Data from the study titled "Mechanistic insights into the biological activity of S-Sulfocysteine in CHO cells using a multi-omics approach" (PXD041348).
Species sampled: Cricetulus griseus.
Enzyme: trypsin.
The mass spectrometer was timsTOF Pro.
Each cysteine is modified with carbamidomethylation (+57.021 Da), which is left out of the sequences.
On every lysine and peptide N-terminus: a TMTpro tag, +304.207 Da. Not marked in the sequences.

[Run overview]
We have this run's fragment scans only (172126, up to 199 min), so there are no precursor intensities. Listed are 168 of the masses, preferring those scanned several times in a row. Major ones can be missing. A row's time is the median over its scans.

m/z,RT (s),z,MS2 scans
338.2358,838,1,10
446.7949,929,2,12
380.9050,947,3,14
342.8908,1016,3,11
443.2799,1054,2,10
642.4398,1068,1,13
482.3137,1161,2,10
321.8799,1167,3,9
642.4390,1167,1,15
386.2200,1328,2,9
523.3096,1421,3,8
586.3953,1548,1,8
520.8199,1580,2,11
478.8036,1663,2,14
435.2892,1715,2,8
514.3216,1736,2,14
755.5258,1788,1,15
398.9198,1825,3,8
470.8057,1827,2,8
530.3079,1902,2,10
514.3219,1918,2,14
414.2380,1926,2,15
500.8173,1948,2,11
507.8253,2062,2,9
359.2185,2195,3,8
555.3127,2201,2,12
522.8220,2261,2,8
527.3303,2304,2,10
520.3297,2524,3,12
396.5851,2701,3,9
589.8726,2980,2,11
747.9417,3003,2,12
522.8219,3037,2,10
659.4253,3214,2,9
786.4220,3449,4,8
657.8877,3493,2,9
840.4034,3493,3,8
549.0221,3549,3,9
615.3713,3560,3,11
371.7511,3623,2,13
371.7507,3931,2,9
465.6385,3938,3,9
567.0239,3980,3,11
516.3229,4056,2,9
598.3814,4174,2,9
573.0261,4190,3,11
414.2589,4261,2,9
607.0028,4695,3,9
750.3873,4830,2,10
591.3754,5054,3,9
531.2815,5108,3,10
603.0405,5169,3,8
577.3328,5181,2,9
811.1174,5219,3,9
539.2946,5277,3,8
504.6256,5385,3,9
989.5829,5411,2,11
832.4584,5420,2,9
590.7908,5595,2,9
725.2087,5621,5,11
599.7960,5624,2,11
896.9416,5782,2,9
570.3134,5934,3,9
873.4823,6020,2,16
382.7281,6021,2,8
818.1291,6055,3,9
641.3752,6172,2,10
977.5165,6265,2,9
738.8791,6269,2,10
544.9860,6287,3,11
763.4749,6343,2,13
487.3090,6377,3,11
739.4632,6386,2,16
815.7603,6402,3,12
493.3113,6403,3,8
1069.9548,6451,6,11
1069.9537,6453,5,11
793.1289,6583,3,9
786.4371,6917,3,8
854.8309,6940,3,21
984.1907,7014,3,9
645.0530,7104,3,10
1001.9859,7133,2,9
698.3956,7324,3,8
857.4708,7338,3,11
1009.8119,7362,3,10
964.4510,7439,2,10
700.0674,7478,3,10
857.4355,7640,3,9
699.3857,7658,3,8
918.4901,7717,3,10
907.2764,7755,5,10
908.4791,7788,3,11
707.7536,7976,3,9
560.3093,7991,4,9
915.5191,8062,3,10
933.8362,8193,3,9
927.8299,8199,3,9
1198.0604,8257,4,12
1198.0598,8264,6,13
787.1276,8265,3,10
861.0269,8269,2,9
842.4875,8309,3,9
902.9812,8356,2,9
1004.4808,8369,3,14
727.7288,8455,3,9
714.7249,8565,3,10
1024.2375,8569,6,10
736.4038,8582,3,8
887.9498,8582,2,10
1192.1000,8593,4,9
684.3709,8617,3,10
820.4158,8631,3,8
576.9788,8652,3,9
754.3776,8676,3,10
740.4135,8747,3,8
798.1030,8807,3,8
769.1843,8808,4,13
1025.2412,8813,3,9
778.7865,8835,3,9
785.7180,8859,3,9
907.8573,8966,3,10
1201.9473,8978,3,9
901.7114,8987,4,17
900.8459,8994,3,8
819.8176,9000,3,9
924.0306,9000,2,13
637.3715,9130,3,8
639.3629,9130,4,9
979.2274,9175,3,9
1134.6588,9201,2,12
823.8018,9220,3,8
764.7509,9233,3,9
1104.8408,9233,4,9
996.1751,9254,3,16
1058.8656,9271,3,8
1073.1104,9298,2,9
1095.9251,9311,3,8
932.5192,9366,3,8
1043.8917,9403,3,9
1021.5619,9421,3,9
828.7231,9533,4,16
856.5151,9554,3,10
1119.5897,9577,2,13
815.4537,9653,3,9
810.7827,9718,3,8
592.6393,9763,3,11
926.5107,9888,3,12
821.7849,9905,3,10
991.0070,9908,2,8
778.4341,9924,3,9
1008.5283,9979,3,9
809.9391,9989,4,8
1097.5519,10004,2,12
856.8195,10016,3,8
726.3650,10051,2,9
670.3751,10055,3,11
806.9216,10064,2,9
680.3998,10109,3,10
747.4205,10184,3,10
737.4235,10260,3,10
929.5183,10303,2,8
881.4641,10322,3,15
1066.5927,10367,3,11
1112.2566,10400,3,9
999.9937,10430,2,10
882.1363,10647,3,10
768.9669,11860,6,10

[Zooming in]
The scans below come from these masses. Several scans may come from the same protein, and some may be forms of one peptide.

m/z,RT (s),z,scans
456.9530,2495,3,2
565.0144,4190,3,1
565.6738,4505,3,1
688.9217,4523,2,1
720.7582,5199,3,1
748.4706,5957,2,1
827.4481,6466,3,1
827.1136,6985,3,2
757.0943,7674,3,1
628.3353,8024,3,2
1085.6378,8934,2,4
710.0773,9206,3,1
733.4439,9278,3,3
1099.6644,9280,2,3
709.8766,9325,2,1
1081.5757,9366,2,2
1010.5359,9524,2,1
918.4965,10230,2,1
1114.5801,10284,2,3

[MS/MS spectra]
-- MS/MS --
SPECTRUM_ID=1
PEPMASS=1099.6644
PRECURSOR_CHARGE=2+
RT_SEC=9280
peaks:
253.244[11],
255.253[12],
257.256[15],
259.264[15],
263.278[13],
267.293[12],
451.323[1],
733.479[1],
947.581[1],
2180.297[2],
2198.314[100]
Best candidate: TILTLTGVSTLEDVK
Certainty: 0.60
Alternatives: anything else, 0.40
From: Glycerol-3-phosphate phosphatase (Pgp, A0A3L7HAL2), if the peptide is right
Fragment matches: 451.323 y1, 733.479 b4, 2198.314 prec

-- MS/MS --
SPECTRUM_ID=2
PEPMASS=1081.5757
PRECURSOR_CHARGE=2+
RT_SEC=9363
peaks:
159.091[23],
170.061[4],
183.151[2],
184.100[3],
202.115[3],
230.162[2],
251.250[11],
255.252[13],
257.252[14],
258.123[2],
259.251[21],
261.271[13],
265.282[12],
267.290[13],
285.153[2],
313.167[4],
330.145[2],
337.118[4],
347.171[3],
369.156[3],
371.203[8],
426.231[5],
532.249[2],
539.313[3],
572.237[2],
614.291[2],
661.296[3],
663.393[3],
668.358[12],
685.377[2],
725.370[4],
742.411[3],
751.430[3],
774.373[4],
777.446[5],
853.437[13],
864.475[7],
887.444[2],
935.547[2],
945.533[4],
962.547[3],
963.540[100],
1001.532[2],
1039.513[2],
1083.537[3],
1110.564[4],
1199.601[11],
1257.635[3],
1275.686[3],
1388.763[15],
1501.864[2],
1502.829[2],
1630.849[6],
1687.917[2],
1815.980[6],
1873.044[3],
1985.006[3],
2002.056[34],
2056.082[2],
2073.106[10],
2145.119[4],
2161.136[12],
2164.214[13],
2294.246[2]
Best candidate: STGLNSVPSQILEGQWAA
Certainty: 0.99
From: Integrin alpha-V (I79_010178, G3HHR9)
Fragment matches: 347.171 y3, 532.249 y5, 661.296 y6, 774.373 y7, 1199.601 y11, 663.393 b4, 777.446 b5, 864.475 b6, 963.540 b7, 1275.686 b10, 1388.763 b11, 1501.864 b12, 1687.917 b14, 1815.980 b15, 2002.056 b16, 2073.106 b17, 945.533 b7-H2O, 1985.006 b16-NH3, 2056.082 b17-NH3, 935.547 a7, 258.123 int. WA, 285.153 int. GLN, 426.231 int. PSQI, 668.358 int. PSQILE, 159.091 imm(W)

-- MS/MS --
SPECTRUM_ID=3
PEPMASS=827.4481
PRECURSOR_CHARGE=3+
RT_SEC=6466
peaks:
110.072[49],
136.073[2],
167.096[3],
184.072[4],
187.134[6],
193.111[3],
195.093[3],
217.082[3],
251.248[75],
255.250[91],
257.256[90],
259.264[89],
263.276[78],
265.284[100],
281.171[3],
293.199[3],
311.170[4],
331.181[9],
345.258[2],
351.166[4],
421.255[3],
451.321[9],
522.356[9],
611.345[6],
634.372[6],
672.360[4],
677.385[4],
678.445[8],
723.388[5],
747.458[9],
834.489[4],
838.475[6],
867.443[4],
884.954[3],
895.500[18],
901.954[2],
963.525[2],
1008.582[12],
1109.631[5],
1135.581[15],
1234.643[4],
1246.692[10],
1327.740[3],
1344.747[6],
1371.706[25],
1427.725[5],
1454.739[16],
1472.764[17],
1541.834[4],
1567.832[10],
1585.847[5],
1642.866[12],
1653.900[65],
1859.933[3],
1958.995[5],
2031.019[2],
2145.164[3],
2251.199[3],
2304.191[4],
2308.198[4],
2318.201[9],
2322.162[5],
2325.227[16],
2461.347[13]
Best candidate: DLTLSEGDVHTLGCGVAK
Certainty: 0.99
From: Integrin alpha-V (I79_010178, G3HHR9)
Fragment matches: 451.321 y1, 522.356 y2, 678.445 y4, 838.475 y5, 895.500 y6, 1008.582 y7, 1109.631 y8, 1246.692 y9, 867.443 y14++, 634.372 b3, 747.458 b4, 834.489 b5, 963.525 b6, 1135.581 b8, 1234.643 b9, 1371.706 b10, 1472.764 b11, 1585.847 b12, 1642.866 b13, 901.954 b14++, 1859.933 b15, 1958.995 b16, 1327.740 y10-H2O, 1454.739 b11-H2O, 1567.832 b12-H2O, 110.072 imm(H)

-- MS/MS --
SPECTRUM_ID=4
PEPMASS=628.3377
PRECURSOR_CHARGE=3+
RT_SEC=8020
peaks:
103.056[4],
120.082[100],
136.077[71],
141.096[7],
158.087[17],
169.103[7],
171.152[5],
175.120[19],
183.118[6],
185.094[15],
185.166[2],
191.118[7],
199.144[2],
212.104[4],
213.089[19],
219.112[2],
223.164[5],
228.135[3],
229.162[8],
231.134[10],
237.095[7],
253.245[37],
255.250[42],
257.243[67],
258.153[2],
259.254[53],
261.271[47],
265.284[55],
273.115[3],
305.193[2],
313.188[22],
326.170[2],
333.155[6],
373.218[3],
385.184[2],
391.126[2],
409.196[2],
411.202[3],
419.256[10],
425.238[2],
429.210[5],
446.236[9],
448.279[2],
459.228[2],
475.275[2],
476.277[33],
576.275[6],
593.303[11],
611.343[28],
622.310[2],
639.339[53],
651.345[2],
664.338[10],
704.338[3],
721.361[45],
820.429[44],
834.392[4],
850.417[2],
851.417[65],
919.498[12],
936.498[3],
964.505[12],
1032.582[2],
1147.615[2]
Best candidate: NGYPDLVVGAFGVDR
Certainty: 0.99
From: Integrin alpha-V (I79_010178, G3HHR9)
Fragment matches: 175.120 y1, 446.236 y4, 593.303 y5, 664.338 y6, 721.361 y7, 820.429 y8, 919.498 y9, 1032.582 y10, 1147.615 y11, 419.256 b1, 476.277 b2, 639.339 b3, 851.417 b5, 964.505 b6, 273.115 y2-NH3, 429.210 y4-NH3, 576.275 y5-NH3, 704.338 y7-NH3, 622.310 b3-NH3, 834.392 b5-NH3, 448.279 a2, 611.343 a3, 191.118 int. AF-CO, 199.144 int. VV, 219.112 int. AF, 228.135 int. VGA, 326.170 int. PDL, 333.155 int. GAFG, 425.238 int. PDLV, 120.082 imm(F), 136.077 imm(Y)

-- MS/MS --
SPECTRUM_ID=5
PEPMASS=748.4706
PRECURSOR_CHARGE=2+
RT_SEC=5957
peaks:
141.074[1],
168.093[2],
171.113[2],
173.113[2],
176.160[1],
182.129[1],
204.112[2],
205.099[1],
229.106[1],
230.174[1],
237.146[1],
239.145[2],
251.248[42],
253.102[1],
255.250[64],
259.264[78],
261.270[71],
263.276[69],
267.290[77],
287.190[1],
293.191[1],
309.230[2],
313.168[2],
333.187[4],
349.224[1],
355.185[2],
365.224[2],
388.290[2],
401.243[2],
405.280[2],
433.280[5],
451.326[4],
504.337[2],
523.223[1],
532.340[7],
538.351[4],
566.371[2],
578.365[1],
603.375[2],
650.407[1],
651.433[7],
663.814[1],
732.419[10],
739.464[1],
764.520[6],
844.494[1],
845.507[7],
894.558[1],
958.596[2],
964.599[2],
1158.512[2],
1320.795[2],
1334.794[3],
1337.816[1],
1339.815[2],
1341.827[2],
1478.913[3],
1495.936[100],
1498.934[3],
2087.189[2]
Best candidate: QVAEIISK
Certainty: 0.90
From: Integrin alpha-V (I79_010178, G3HHR9)
Fragment matches: 451.326 y1, 538.351 y2, 651.433 y3, 764.520 y4, 964.599 y6, 433.280 b1, 532.340 b2, 603.375 b3, 732.419 b4, 845.507 b5, 958.596 b6, 405.280 a1, 504.337 a2, 739.464 prec-H2O++, 1495.936 prec

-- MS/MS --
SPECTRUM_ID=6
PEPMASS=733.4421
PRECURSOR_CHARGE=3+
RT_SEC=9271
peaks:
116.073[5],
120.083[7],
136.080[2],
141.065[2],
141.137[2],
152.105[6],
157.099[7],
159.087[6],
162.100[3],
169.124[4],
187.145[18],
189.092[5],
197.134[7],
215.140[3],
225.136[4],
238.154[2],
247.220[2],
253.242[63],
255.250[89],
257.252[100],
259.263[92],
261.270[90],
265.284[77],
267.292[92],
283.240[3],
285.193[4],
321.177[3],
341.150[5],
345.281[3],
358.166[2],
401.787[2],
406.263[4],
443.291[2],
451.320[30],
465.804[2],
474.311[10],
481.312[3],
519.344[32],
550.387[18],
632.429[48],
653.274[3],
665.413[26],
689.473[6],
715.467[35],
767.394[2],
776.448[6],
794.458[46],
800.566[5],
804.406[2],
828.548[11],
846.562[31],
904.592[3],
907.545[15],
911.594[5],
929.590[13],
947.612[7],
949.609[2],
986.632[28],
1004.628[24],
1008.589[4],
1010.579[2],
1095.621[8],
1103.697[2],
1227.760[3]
Best candidate: TILTLTGVSTLEDVK
Certainty: 0.99
From: Glycerol-3-phosphate phosphatase (Pgp, A0A3L7HAL2)
Fragment matches: 451.320 y1, 550.387 y2, 665.413 y3, 794.458 y4, 907.545 y5, 1008.589 y6, 1095.621 y7, 406.263 b1, 519.344 b2, 632.429 b3, 846.562 b5, 947.612 b6, 1004.628 b7, 1103.697 b8, 776.448 y4-H2O, 715.467 b4-H2O, 828.548 b5-H2O, 929.590 b6-H2O

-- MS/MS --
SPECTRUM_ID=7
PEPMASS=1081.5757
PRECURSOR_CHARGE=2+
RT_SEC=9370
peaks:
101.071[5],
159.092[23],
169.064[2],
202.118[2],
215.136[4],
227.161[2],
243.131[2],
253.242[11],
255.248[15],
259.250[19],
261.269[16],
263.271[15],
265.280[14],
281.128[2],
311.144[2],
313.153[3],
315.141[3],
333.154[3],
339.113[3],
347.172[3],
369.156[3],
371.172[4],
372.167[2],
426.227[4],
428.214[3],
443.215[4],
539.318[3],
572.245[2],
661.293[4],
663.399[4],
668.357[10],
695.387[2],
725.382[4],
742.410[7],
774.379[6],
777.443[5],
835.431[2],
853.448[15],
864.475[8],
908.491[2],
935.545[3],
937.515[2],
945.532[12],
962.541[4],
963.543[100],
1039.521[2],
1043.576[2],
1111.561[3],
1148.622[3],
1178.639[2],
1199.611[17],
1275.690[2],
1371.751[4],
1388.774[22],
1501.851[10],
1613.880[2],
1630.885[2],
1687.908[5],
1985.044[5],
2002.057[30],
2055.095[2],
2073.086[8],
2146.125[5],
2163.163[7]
Same precursor as scan 2 and at about the same time. Recurring here: scan 2's b12, b14, b16, b17, y3, y6, y7 and y11.
Best candidate: STGLNSVPSQILEGQWAA
Certainty: 0.99
From: Integrin alpha-V (I79_010178, G3HHR9)
Fragment matches: 347.172 y3, 661.293 y6, 774.379 y7, 1199.611 y11, 663.399 b4, 777.443 b5, 864.475 b6, 963.543 b7, 1275.690 b10, 1388.774 b11, 1501.851 b12, 1630.885 b13, 1687.908 b14, 2002.057 b16, 2073.086 b17, 945.532 b7-H2O, 1043.576 b8-NH3, 1371.751 b11-NH3, 1613.880 b13-NH3, 1985.044 b16-NH3, 2055.095 b17-H2O, 935.545 a7, 313.153 int. PSQ, 372.167 int. GQW, 428.214 int. LEGQ, 539.318 int. PSQIL, 668.357 int. PSQILE, 101.071 imm(Q), 159.092 imm(W)

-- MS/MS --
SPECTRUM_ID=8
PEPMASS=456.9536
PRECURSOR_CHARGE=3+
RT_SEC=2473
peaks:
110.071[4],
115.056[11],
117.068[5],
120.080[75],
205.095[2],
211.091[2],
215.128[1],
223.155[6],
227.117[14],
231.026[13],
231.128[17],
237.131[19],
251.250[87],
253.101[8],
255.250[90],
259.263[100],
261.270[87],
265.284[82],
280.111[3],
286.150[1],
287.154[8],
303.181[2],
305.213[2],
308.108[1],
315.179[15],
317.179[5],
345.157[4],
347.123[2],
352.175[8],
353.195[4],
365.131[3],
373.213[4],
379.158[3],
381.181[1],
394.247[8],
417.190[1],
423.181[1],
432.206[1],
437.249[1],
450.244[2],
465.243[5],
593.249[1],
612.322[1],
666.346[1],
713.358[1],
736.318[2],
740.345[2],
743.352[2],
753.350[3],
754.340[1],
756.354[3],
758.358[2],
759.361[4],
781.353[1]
Best candidate: not identified

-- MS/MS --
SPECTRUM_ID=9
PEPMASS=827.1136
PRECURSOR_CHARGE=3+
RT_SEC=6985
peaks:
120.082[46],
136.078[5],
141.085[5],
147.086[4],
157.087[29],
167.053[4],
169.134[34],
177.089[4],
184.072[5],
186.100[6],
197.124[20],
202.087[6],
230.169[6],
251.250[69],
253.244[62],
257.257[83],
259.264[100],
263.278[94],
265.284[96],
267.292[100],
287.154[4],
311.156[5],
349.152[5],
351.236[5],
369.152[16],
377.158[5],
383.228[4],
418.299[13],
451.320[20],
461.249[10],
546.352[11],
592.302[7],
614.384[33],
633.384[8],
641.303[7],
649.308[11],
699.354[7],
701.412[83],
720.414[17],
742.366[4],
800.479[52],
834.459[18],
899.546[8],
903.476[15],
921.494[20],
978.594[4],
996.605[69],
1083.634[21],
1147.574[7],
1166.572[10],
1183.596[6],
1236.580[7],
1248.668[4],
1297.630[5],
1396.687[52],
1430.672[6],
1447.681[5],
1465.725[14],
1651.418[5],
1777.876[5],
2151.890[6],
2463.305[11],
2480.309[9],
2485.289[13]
Best candidate: IQSSNSFDNVSPVVSYK
Certainty: 0.99
From: Integrin alpha-V (I79_010178, G3HHR9)
Fragment matches: 451.320 y1, 614.384 y2, 701.412 y3, 800.479 y4, 899.546 y5, 996.605 y6, 1083.634 y7, 418.299 b1, 546.352 b2, 633.384 b3, 720.414 b4, 834.459 b5, 921.494 b6, 1183.596 b8, 1297.630 b9, 1396.687 b10, 978.594 y6-H2O, 903.476 b6-H2O, 1166.572 b8-NH3, 1465.725 b11-H2O, 349.152 int. NSF, 383.228 int. VSPV, 120.082 imm(F), 136.078 imm(Y)

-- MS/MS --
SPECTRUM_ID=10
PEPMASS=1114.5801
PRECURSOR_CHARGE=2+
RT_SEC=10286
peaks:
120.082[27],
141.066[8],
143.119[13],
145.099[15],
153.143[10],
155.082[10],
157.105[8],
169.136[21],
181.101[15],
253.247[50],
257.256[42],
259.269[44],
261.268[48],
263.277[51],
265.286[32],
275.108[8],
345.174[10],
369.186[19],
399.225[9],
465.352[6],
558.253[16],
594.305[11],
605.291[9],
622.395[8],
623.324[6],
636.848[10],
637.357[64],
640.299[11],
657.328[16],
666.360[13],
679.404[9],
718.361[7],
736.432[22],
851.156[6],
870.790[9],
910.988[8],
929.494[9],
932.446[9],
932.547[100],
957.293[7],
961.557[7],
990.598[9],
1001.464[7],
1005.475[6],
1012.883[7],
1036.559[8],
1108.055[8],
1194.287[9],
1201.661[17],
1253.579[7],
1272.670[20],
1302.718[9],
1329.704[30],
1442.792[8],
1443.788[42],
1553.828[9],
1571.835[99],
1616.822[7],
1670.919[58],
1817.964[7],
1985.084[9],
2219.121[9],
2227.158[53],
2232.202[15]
Best candidate: LGFGGPVGPDAGLEVFGTAY
Certainty: 0.99
From: Glycerol-3-phosphate phosphatase (Pgp, A0A3L7HAL2)
Fragment matches: 558.253 y5, 657.328 y6, 622.395 b3, 679.404 b4, 736.432 b5, 932.547 b7, 1201.661 b10, 1272.670 b11, 1329.704 b12, 1442.792 b13, 1571.835 b14, 1670.919 b15, 1817.964 b16, 1553.828 b14-H2O, 399.225 int. GLEV, 120.082 imm(F)

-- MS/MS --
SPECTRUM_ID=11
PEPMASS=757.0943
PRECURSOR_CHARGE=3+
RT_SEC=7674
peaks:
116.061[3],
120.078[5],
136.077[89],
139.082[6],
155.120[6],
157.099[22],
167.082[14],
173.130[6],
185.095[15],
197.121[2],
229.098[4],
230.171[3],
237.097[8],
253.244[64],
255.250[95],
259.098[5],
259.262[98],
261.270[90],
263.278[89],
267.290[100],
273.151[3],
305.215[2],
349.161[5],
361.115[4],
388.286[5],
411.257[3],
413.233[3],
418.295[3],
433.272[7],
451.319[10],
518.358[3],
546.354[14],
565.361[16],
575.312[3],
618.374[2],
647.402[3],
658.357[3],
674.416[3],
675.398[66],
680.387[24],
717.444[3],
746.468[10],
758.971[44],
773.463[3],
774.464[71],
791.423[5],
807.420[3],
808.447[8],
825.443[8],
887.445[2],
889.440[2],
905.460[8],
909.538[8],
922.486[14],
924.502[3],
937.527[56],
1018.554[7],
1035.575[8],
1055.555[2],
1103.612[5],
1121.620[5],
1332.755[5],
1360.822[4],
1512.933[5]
Best candidate: AGLEVYPSILNQDNK
Certainty: 0.99
From: Integrin alpha-V (I79_010178, G3HHR9)
Fragment matches: 451.319 y1, 565.361 y2, 680.387 y3, 808.447 y4, 922.486 y5, 1035.575 y6, 1332.755 y9, 575.312 y12+++, 433.272 b2, 546.354 b3, 675.398 b4, 774.464 b5, 937.527 b6, 1121.620 b8, 791.423 y4-NH3, 905.460 y5-NH3, 1018.554 y6-NH3, 658.357 y9-NH3++, 1103.612 b8-H2O, 518.358 a3, 647.402 a4, 746.468 a5, 909.538 a6, 411.257 int. PSIL, 136.077 imm(Y), 305.215 tag ion

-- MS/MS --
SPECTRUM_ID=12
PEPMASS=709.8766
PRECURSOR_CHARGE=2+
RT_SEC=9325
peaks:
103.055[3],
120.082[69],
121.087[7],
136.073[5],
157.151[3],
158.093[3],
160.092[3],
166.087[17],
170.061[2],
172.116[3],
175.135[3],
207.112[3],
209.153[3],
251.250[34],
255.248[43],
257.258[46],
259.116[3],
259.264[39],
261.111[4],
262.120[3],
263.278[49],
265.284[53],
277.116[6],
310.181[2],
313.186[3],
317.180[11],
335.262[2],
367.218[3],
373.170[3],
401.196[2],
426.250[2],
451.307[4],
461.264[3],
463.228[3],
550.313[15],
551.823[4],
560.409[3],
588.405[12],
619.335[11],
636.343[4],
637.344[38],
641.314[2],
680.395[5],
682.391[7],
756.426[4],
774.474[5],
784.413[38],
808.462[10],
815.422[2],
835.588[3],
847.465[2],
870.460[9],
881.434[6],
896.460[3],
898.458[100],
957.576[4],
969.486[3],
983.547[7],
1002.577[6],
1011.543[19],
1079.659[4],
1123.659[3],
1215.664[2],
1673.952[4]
Best candidate: SSASFNIIEF
Certainty: 0.99
From: Integrin alpha-V (I79_010178, G3HHR9)
Fragment matches: 166.087 y1, 550.313 b3, 637.344 b4, 784.413 b5, 898.458 b6, 1011.543 b7, 277.116 y2-H2O, 461.264 b2-H2O, 619.335 b4-H2O, 881.434 b6-NH3, 870.460 a6, 983.547 a7, 262.120 int. FN, 120.082 imm(F), 121.087 imm(F) 13C

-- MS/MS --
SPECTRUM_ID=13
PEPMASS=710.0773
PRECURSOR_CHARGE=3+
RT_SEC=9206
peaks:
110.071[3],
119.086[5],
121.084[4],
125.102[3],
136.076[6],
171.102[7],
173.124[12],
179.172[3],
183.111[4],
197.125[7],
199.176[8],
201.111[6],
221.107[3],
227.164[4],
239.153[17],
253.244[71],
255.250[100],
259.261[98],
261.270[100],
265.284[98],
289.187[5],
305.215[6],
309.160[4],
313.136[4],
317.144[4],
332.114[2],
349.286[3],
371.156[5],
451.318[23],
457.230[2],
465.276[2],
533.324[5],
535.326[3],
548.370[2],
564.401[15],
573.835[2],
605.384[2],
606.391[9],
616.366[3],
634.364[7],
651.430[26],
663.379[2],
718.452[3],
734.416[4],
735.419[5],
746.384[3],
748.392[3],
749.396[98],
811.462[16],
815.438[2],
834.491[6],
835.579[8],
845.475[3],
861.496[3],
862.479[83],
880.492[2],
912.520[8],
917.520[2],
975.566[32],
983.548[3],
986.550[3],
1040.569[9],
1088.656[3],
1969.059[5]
Best candidate: LDTDILLGATCSLK
Certainty: 0.99
From: Glycerol-3-phosphate phosphatase (Pgp, A0A3L7HAL2)
Fragment matches: 451.318 y1, 564.401 y2, 651.430 y3, 811.462 y4, 912.520 y5, 983.548 y6, 1040.569 y7, 533.324 b2, 634.364 b3, 749.396 b4, 862.479 b5, 975.566 b6, 1088.656 b7, 616.366 b3-H2O, 834.491 a5, 305.215 tag ion

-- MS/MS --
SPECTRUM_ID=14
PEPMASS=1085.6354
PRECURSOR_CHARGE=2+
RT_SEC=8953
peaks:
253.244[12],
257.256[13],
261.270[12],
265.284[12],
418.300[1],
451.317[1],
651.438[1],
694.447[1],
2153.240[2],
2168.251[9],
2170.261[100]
Best candidate: IYIGDDNPLTLTVK
Certainty: 0.90
From: Integrin alpha-V (I79_010178, G3HHR9)
Fragment matches: 451.317 y1, 651.438 y3, 418.300 b1, 694.447 b3, 2170.261 prec

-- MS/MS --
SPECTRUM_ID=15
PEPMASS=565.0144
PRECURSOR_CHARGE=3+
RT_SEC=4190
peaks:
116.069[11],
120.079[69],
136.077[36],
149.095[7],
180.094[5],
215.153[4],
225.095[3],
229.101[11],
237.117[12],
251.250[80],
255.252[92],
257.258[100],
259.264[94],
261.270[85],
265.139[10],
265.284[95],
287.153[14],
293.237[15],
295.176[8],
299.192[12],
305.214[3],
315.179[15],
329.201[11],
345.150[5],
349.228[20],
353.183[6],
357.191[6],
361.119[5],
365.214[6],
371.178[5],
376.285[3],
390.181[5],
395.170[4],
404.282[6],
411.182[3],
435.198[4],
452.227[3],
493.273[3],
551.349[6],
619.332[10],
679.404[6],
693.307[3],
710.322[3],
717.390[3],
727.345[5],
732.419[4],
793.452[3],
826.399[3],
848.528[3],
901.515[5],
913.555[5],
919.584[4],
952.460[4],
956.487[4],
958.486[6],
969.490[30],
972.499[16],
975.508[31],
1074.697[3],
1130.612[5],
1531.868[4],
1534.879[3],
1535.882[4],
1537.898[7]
Best candidate: QADIIGKPSR
Certainty: 0.90
From: Glycerol-3-phosphate phosphatase (Pgp, A0A3L7HAL2)
Fragment matches: 848.528 y5, 1074.697 y7, 619.332 b3, 732.419 b4, 305.214 tag ion

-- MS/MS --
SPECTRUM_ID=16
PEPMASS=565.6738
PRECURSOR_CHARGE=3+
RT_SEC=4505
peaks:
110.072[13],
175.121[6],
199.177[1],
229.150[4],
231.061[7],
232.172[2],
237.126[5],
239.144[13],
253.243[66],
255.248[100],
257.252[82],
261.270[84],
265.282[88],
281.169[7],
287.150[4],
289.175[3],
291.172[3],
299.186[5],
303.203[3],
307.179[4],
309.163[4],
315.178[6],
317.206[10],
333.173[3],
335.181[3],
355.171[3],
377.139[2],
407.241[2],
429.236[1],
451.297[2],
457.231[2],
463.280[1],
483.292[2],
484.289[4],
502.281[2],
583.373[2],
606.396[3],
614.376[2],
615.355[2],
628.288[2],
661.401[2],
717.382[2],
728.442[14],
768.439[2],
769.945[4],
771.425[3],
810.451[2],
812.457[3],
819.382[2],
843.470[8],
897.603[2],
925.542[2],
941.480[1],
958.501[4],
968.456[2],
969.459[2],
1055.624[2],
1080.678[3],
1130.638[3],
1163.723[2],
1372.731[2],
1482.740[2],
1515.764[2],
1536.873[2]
Best candidate: KDDLLQQAR
Certainty: 0.90
From: E3 ubiquitin-protein ligase AMFR (Amfr, A0A8C2QKB6)
Fragment matches: 175.121 y1, 502.281 y4, 615.355 y5, 728.442 y6, 843.470 y7, 958.501 y8, 484.289 b3++, 661.401 b6++, 941.480 y8-NH3

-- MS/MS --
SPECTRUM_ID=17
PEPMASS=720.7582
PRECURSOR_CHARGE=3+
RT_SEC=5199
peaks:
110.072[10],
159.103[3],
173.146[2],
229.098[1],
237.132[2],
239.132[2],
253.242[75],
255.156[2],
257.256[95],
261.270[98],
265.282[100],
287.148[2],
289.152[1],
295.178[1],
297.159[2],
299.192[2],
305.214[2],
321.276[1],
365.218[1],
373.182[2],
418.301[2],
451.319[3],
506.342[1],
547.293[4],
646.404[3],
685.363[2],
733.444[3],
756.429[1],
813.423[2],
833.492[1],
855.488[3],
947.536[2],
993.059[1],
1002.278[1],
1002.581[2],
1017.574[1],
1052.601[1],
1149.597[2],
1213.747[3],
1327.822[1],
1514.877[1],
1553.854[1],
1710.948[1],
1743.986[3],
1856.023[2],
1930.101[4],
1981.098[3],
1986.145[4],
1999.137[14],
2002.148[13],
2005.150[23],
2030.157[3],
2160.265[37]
Best candidate: LEVSVDSDQKK
Certainty: 0.90
From: Integrin alpha-V (I79_010178, G3HHR9)
Fragment matches: 451.319 y1, 506.342 y3++, 1213.747 y5, 1514.877 y8, 418.301 b1, 646.404 b3, 733.444 b4, 947.536 b6, 1149.597 b8, 855.488 b10++, 2160.265 prec, 305.214 tag ion

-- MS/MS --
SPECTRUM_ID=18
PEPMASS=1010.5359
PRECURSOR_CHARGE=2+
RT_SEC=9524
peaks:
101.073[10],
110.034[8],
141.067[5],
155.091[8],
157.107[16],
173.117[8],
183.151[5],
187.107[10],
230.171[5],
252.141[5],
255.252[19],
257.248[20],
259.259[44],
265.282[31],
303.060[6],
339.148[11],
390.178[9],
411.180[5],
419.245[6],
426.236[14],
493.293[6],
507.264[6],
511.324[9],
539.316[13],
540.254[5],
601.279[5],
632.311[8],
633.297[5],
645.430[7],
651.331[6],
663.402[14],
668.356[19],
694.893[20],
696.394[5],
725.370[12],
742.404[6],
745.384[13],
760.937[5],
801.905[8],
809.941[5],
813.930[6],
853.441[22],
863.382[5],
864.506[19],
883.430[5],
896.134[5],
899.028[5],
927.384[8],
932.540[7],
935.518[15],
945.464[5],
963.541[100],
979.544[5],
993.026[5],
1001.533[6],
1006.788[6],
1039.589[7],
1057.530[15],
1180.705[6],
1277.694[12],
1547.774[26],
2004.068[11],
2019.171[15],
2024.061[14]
Against scan 2, this peptide measures about 142.08 Da lighter. Recurring here: scan 2's b4 and b7. Shifted by that mass: scan 2's y5 to 390.178 (y3 here), y11 to 1057.530 (y9 here).
Best candidate: STGLNSVPSQILEGQW
Certainty: 0.70
Alternatives: anything else, 0.30
From: Integrin alpha-V (I79_010178, G3HHR9), if the peptide is right
Fragment matches: 390.178 y3, 632.311 y5, 745.384 y6, 1057.530 y9, 493.293 b2, 663.402 b4, 963.541 b7, 1001.533 prec-H2O++, 426.236 int. PSQI, 539.316 int. PSQIL, 668.356 int. PSQILE

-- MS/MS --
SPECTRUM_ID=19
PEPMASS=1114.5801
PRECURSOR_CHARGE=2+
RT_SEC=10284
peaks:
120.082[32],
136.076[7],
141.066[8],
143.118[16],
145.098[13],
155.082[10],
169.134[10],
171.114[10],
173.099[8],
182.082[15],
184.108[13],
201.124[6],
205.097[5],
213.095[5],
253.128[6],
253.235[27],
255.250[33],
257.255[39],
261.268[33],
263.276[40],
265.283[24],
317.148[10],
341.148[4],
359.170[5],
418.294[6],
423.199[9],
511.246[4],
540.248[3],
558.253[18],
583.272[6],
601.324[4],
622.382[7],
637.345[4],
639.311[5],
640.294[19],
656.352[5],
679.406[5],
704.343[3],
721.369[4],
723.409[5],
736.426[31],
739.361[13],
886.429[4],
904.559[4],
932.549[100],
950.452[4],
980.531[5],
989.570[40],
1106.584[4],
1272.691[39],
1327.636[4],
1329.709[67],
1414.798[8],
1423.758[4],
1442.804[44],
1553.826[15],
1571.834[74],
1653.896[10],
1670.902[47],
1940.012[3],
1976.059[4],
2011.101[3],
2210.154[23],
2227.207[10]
The same precursor as scan 10 and at about the same time. Recurring here: scan 10's b5, b7, b11, b12, b13, b14, b15 and y5.
Best candidate: LGFGGPVGPDAGLEVFGTAY
Certainty: 0.99
From: Glycerol-3-phosphate phosphatase (Pgp, A0A3L7HAL2)
Fragment matches: 182.082 y1, 558.253 y5, 418.294 b1, 622.382 b3, 679.406 b4, 736.426 b5, 932.549 b7, 989.570 b8, 1272.691 b11, 1329.709 b12, 1442.804 b13, 1571.834 b14, 1670.902 b15, 1976.059 b18, 540.248 y5-H2O, 639.311 y6-H2O, 1553.826 b14-H2O, 904.559 a7, 1414.798 a13, 143.118 int. GL-CO, 155.082 int. GP, 171.114 int. GL, 205.097 int. GF, 359.170 int. FGGP, 583.272 int. PDAGLE, 120.082 imm(F), 136.076 imm(Y)

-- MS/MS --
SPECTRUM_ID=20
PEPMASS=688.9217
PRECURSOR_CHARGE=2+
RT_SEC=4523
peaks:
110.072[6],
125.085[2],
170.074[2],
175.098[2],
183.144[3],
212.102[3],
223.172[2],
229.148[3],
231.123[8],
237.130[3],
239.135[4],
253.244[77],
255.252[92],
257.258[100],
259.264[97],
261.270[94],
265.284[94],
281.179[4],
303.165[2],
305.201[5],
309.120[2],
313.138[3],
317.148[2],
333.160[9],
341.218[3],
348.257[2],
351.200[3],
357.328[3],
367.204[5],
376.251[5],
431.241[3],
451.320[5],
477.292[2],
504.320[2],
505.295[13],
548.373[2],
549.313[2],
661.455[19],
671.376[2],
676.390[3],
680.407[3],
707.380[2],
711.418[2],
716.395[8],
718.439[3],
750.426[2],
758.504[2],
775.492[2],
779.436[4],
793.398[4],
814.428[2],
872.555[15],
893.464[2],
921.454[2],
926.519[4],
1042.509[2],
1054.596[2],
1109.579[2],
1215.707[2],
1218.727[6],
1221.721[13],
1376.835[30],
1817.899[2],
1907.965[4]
Best candidate: AEPNPLK
Certainty: 0.90
From: Disintegrin and metalloproteinase domain-containing protein 17 (Adam17, Q6W3F8)
Fragment matches: 451.320 y1, 661.455 y3, 775.492 y4, 872.555 y5, 376.251 b1, 505.295 b2, 716.395 b4, 926.519 b6, 348.257 a1, 477.292 a2, 680.407 prec-NH3++, 1376.835 prec

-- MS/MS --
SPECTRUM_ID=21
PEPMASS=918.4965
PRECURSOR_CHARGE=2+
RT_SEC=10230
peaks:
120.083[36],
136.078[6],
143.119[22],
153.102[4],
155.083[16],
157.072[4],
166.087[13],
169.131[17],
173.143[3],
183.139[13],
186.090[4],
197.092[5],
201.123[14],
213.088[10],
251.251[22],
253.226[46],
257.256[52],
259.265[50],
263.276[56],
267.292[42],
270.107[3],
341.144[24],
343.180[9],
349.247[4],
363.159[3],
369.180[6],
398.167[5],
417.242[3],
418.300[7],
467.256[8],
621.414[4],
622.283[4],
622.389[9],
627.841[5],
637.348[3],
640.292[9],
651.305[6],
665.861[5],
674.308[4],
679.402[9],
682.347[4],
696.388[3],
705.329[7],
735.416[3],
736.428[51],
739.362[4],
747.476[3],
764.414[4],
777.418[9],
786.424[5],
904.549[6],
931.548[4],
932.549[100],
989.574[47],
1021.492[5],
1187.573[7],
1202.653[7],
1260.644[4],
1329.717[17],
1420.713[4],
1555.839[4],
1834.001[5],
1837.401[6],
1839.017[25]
Relative to scan 10, the neutral mass is about 392.17 Da lighter. Shared peaks include scan 10's b3, b4, b5, b7 and b12. Shifted by that mass: scan 10's y5 to 166.087 (y1 here).
Best candidate: LGFGGPVGPDAGLEVF
Certainty: 0.99
From: Glycerol-3-phosphate phosphatase (Pgp, A0A3L7HAL2)
Fragment matches: 166.087 y1, 418.300 b1, 622.389 b3, 679.402 b4, 736.428 b5, 932.549 b7, 989.574 b8, 1329.717 b12, 270.107 int. GPD, 341.144 int. GPDA, 369.180 int. VGPD, 120.083 imm(F)

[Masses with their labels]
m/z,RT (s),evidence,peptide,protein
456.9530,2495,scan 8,unlabelled,-
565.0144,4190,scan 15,QADIIGKPSR,Pgp
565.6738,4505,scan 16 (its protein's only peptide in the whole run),KDDLLQQAR,Amfr (rests on one peptide)
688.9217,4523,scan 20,AEPNPLK,Adam17
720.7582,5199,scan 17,LEVSVDSDQKK,Integrin alpha-V (G3HHR9)
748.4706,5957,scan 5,QVAEIISK,Integrin alpha-V (G3HHR9)
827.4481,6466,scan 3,DLTLSEGDVHTLGCGVAK,Integrin alpha-V (G3HHR9)
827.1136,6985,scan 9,IQSSNSFDNVSPVVSYK,Integrin alpha-V (G3HHR9)
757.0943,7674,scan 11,AGLEVYPSILNQDNK,Integrin alpha-V (G3HHR9)
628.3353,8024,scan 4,NGYPDLVVGAFGVDR,Integrin alpha-V (G3HHR9)
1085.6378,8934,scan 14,IYIGDDNPLTLTVK,Integrin alpha-V (G3HHR9)
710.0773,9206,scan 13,LDTDILLGATCSLK,Pgp
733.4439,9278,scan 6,TILTLTGVSTLEDVK,Pgp
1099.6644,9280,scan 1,TILTLTGVSTLEDVK (uncertain),"Pgp, if the peptide is right"
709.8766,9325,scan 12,SSASFNIIEF,Integrin alpha-V (G3HHR9)
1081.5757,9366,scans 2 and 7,STGLNSVPSQILEGQWAA,Integrin alpha-V (G3HHR9)
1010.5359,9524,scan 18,STGLNSVPSQILEGQW (uncertain),"Integrin alpha-V (G3HHR9), if the peptide is right"
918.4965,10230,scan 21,LGFGGPVGPDAGLEVF,Pgp
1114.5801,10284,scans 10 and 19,LGFGGPVGPDAGLEVFGTAY,Pgp

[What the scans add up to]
- Scans 2, 3, 4, 5, 7, 9, 11, 12, 14 and 17: 9 peptides of Integrin alpha-V (I79_010178, G3HHR9). These scans cover residues 118-125, 311-328, 348-362, 376-390, 537-561, 648-664, 787-804 and 848-857 of its 944 residues. Scan 18 may belong here too.
- Scans 6, 10, 13, 15, 19 and 21: 5 peptides of Glycerol-3-phosphate phosphatase (Pgp, A0A3L7HAL2). These scans cover residues 84-103, 229-238 and 262-290 of its 321 residues. Scan 1 may belong here too.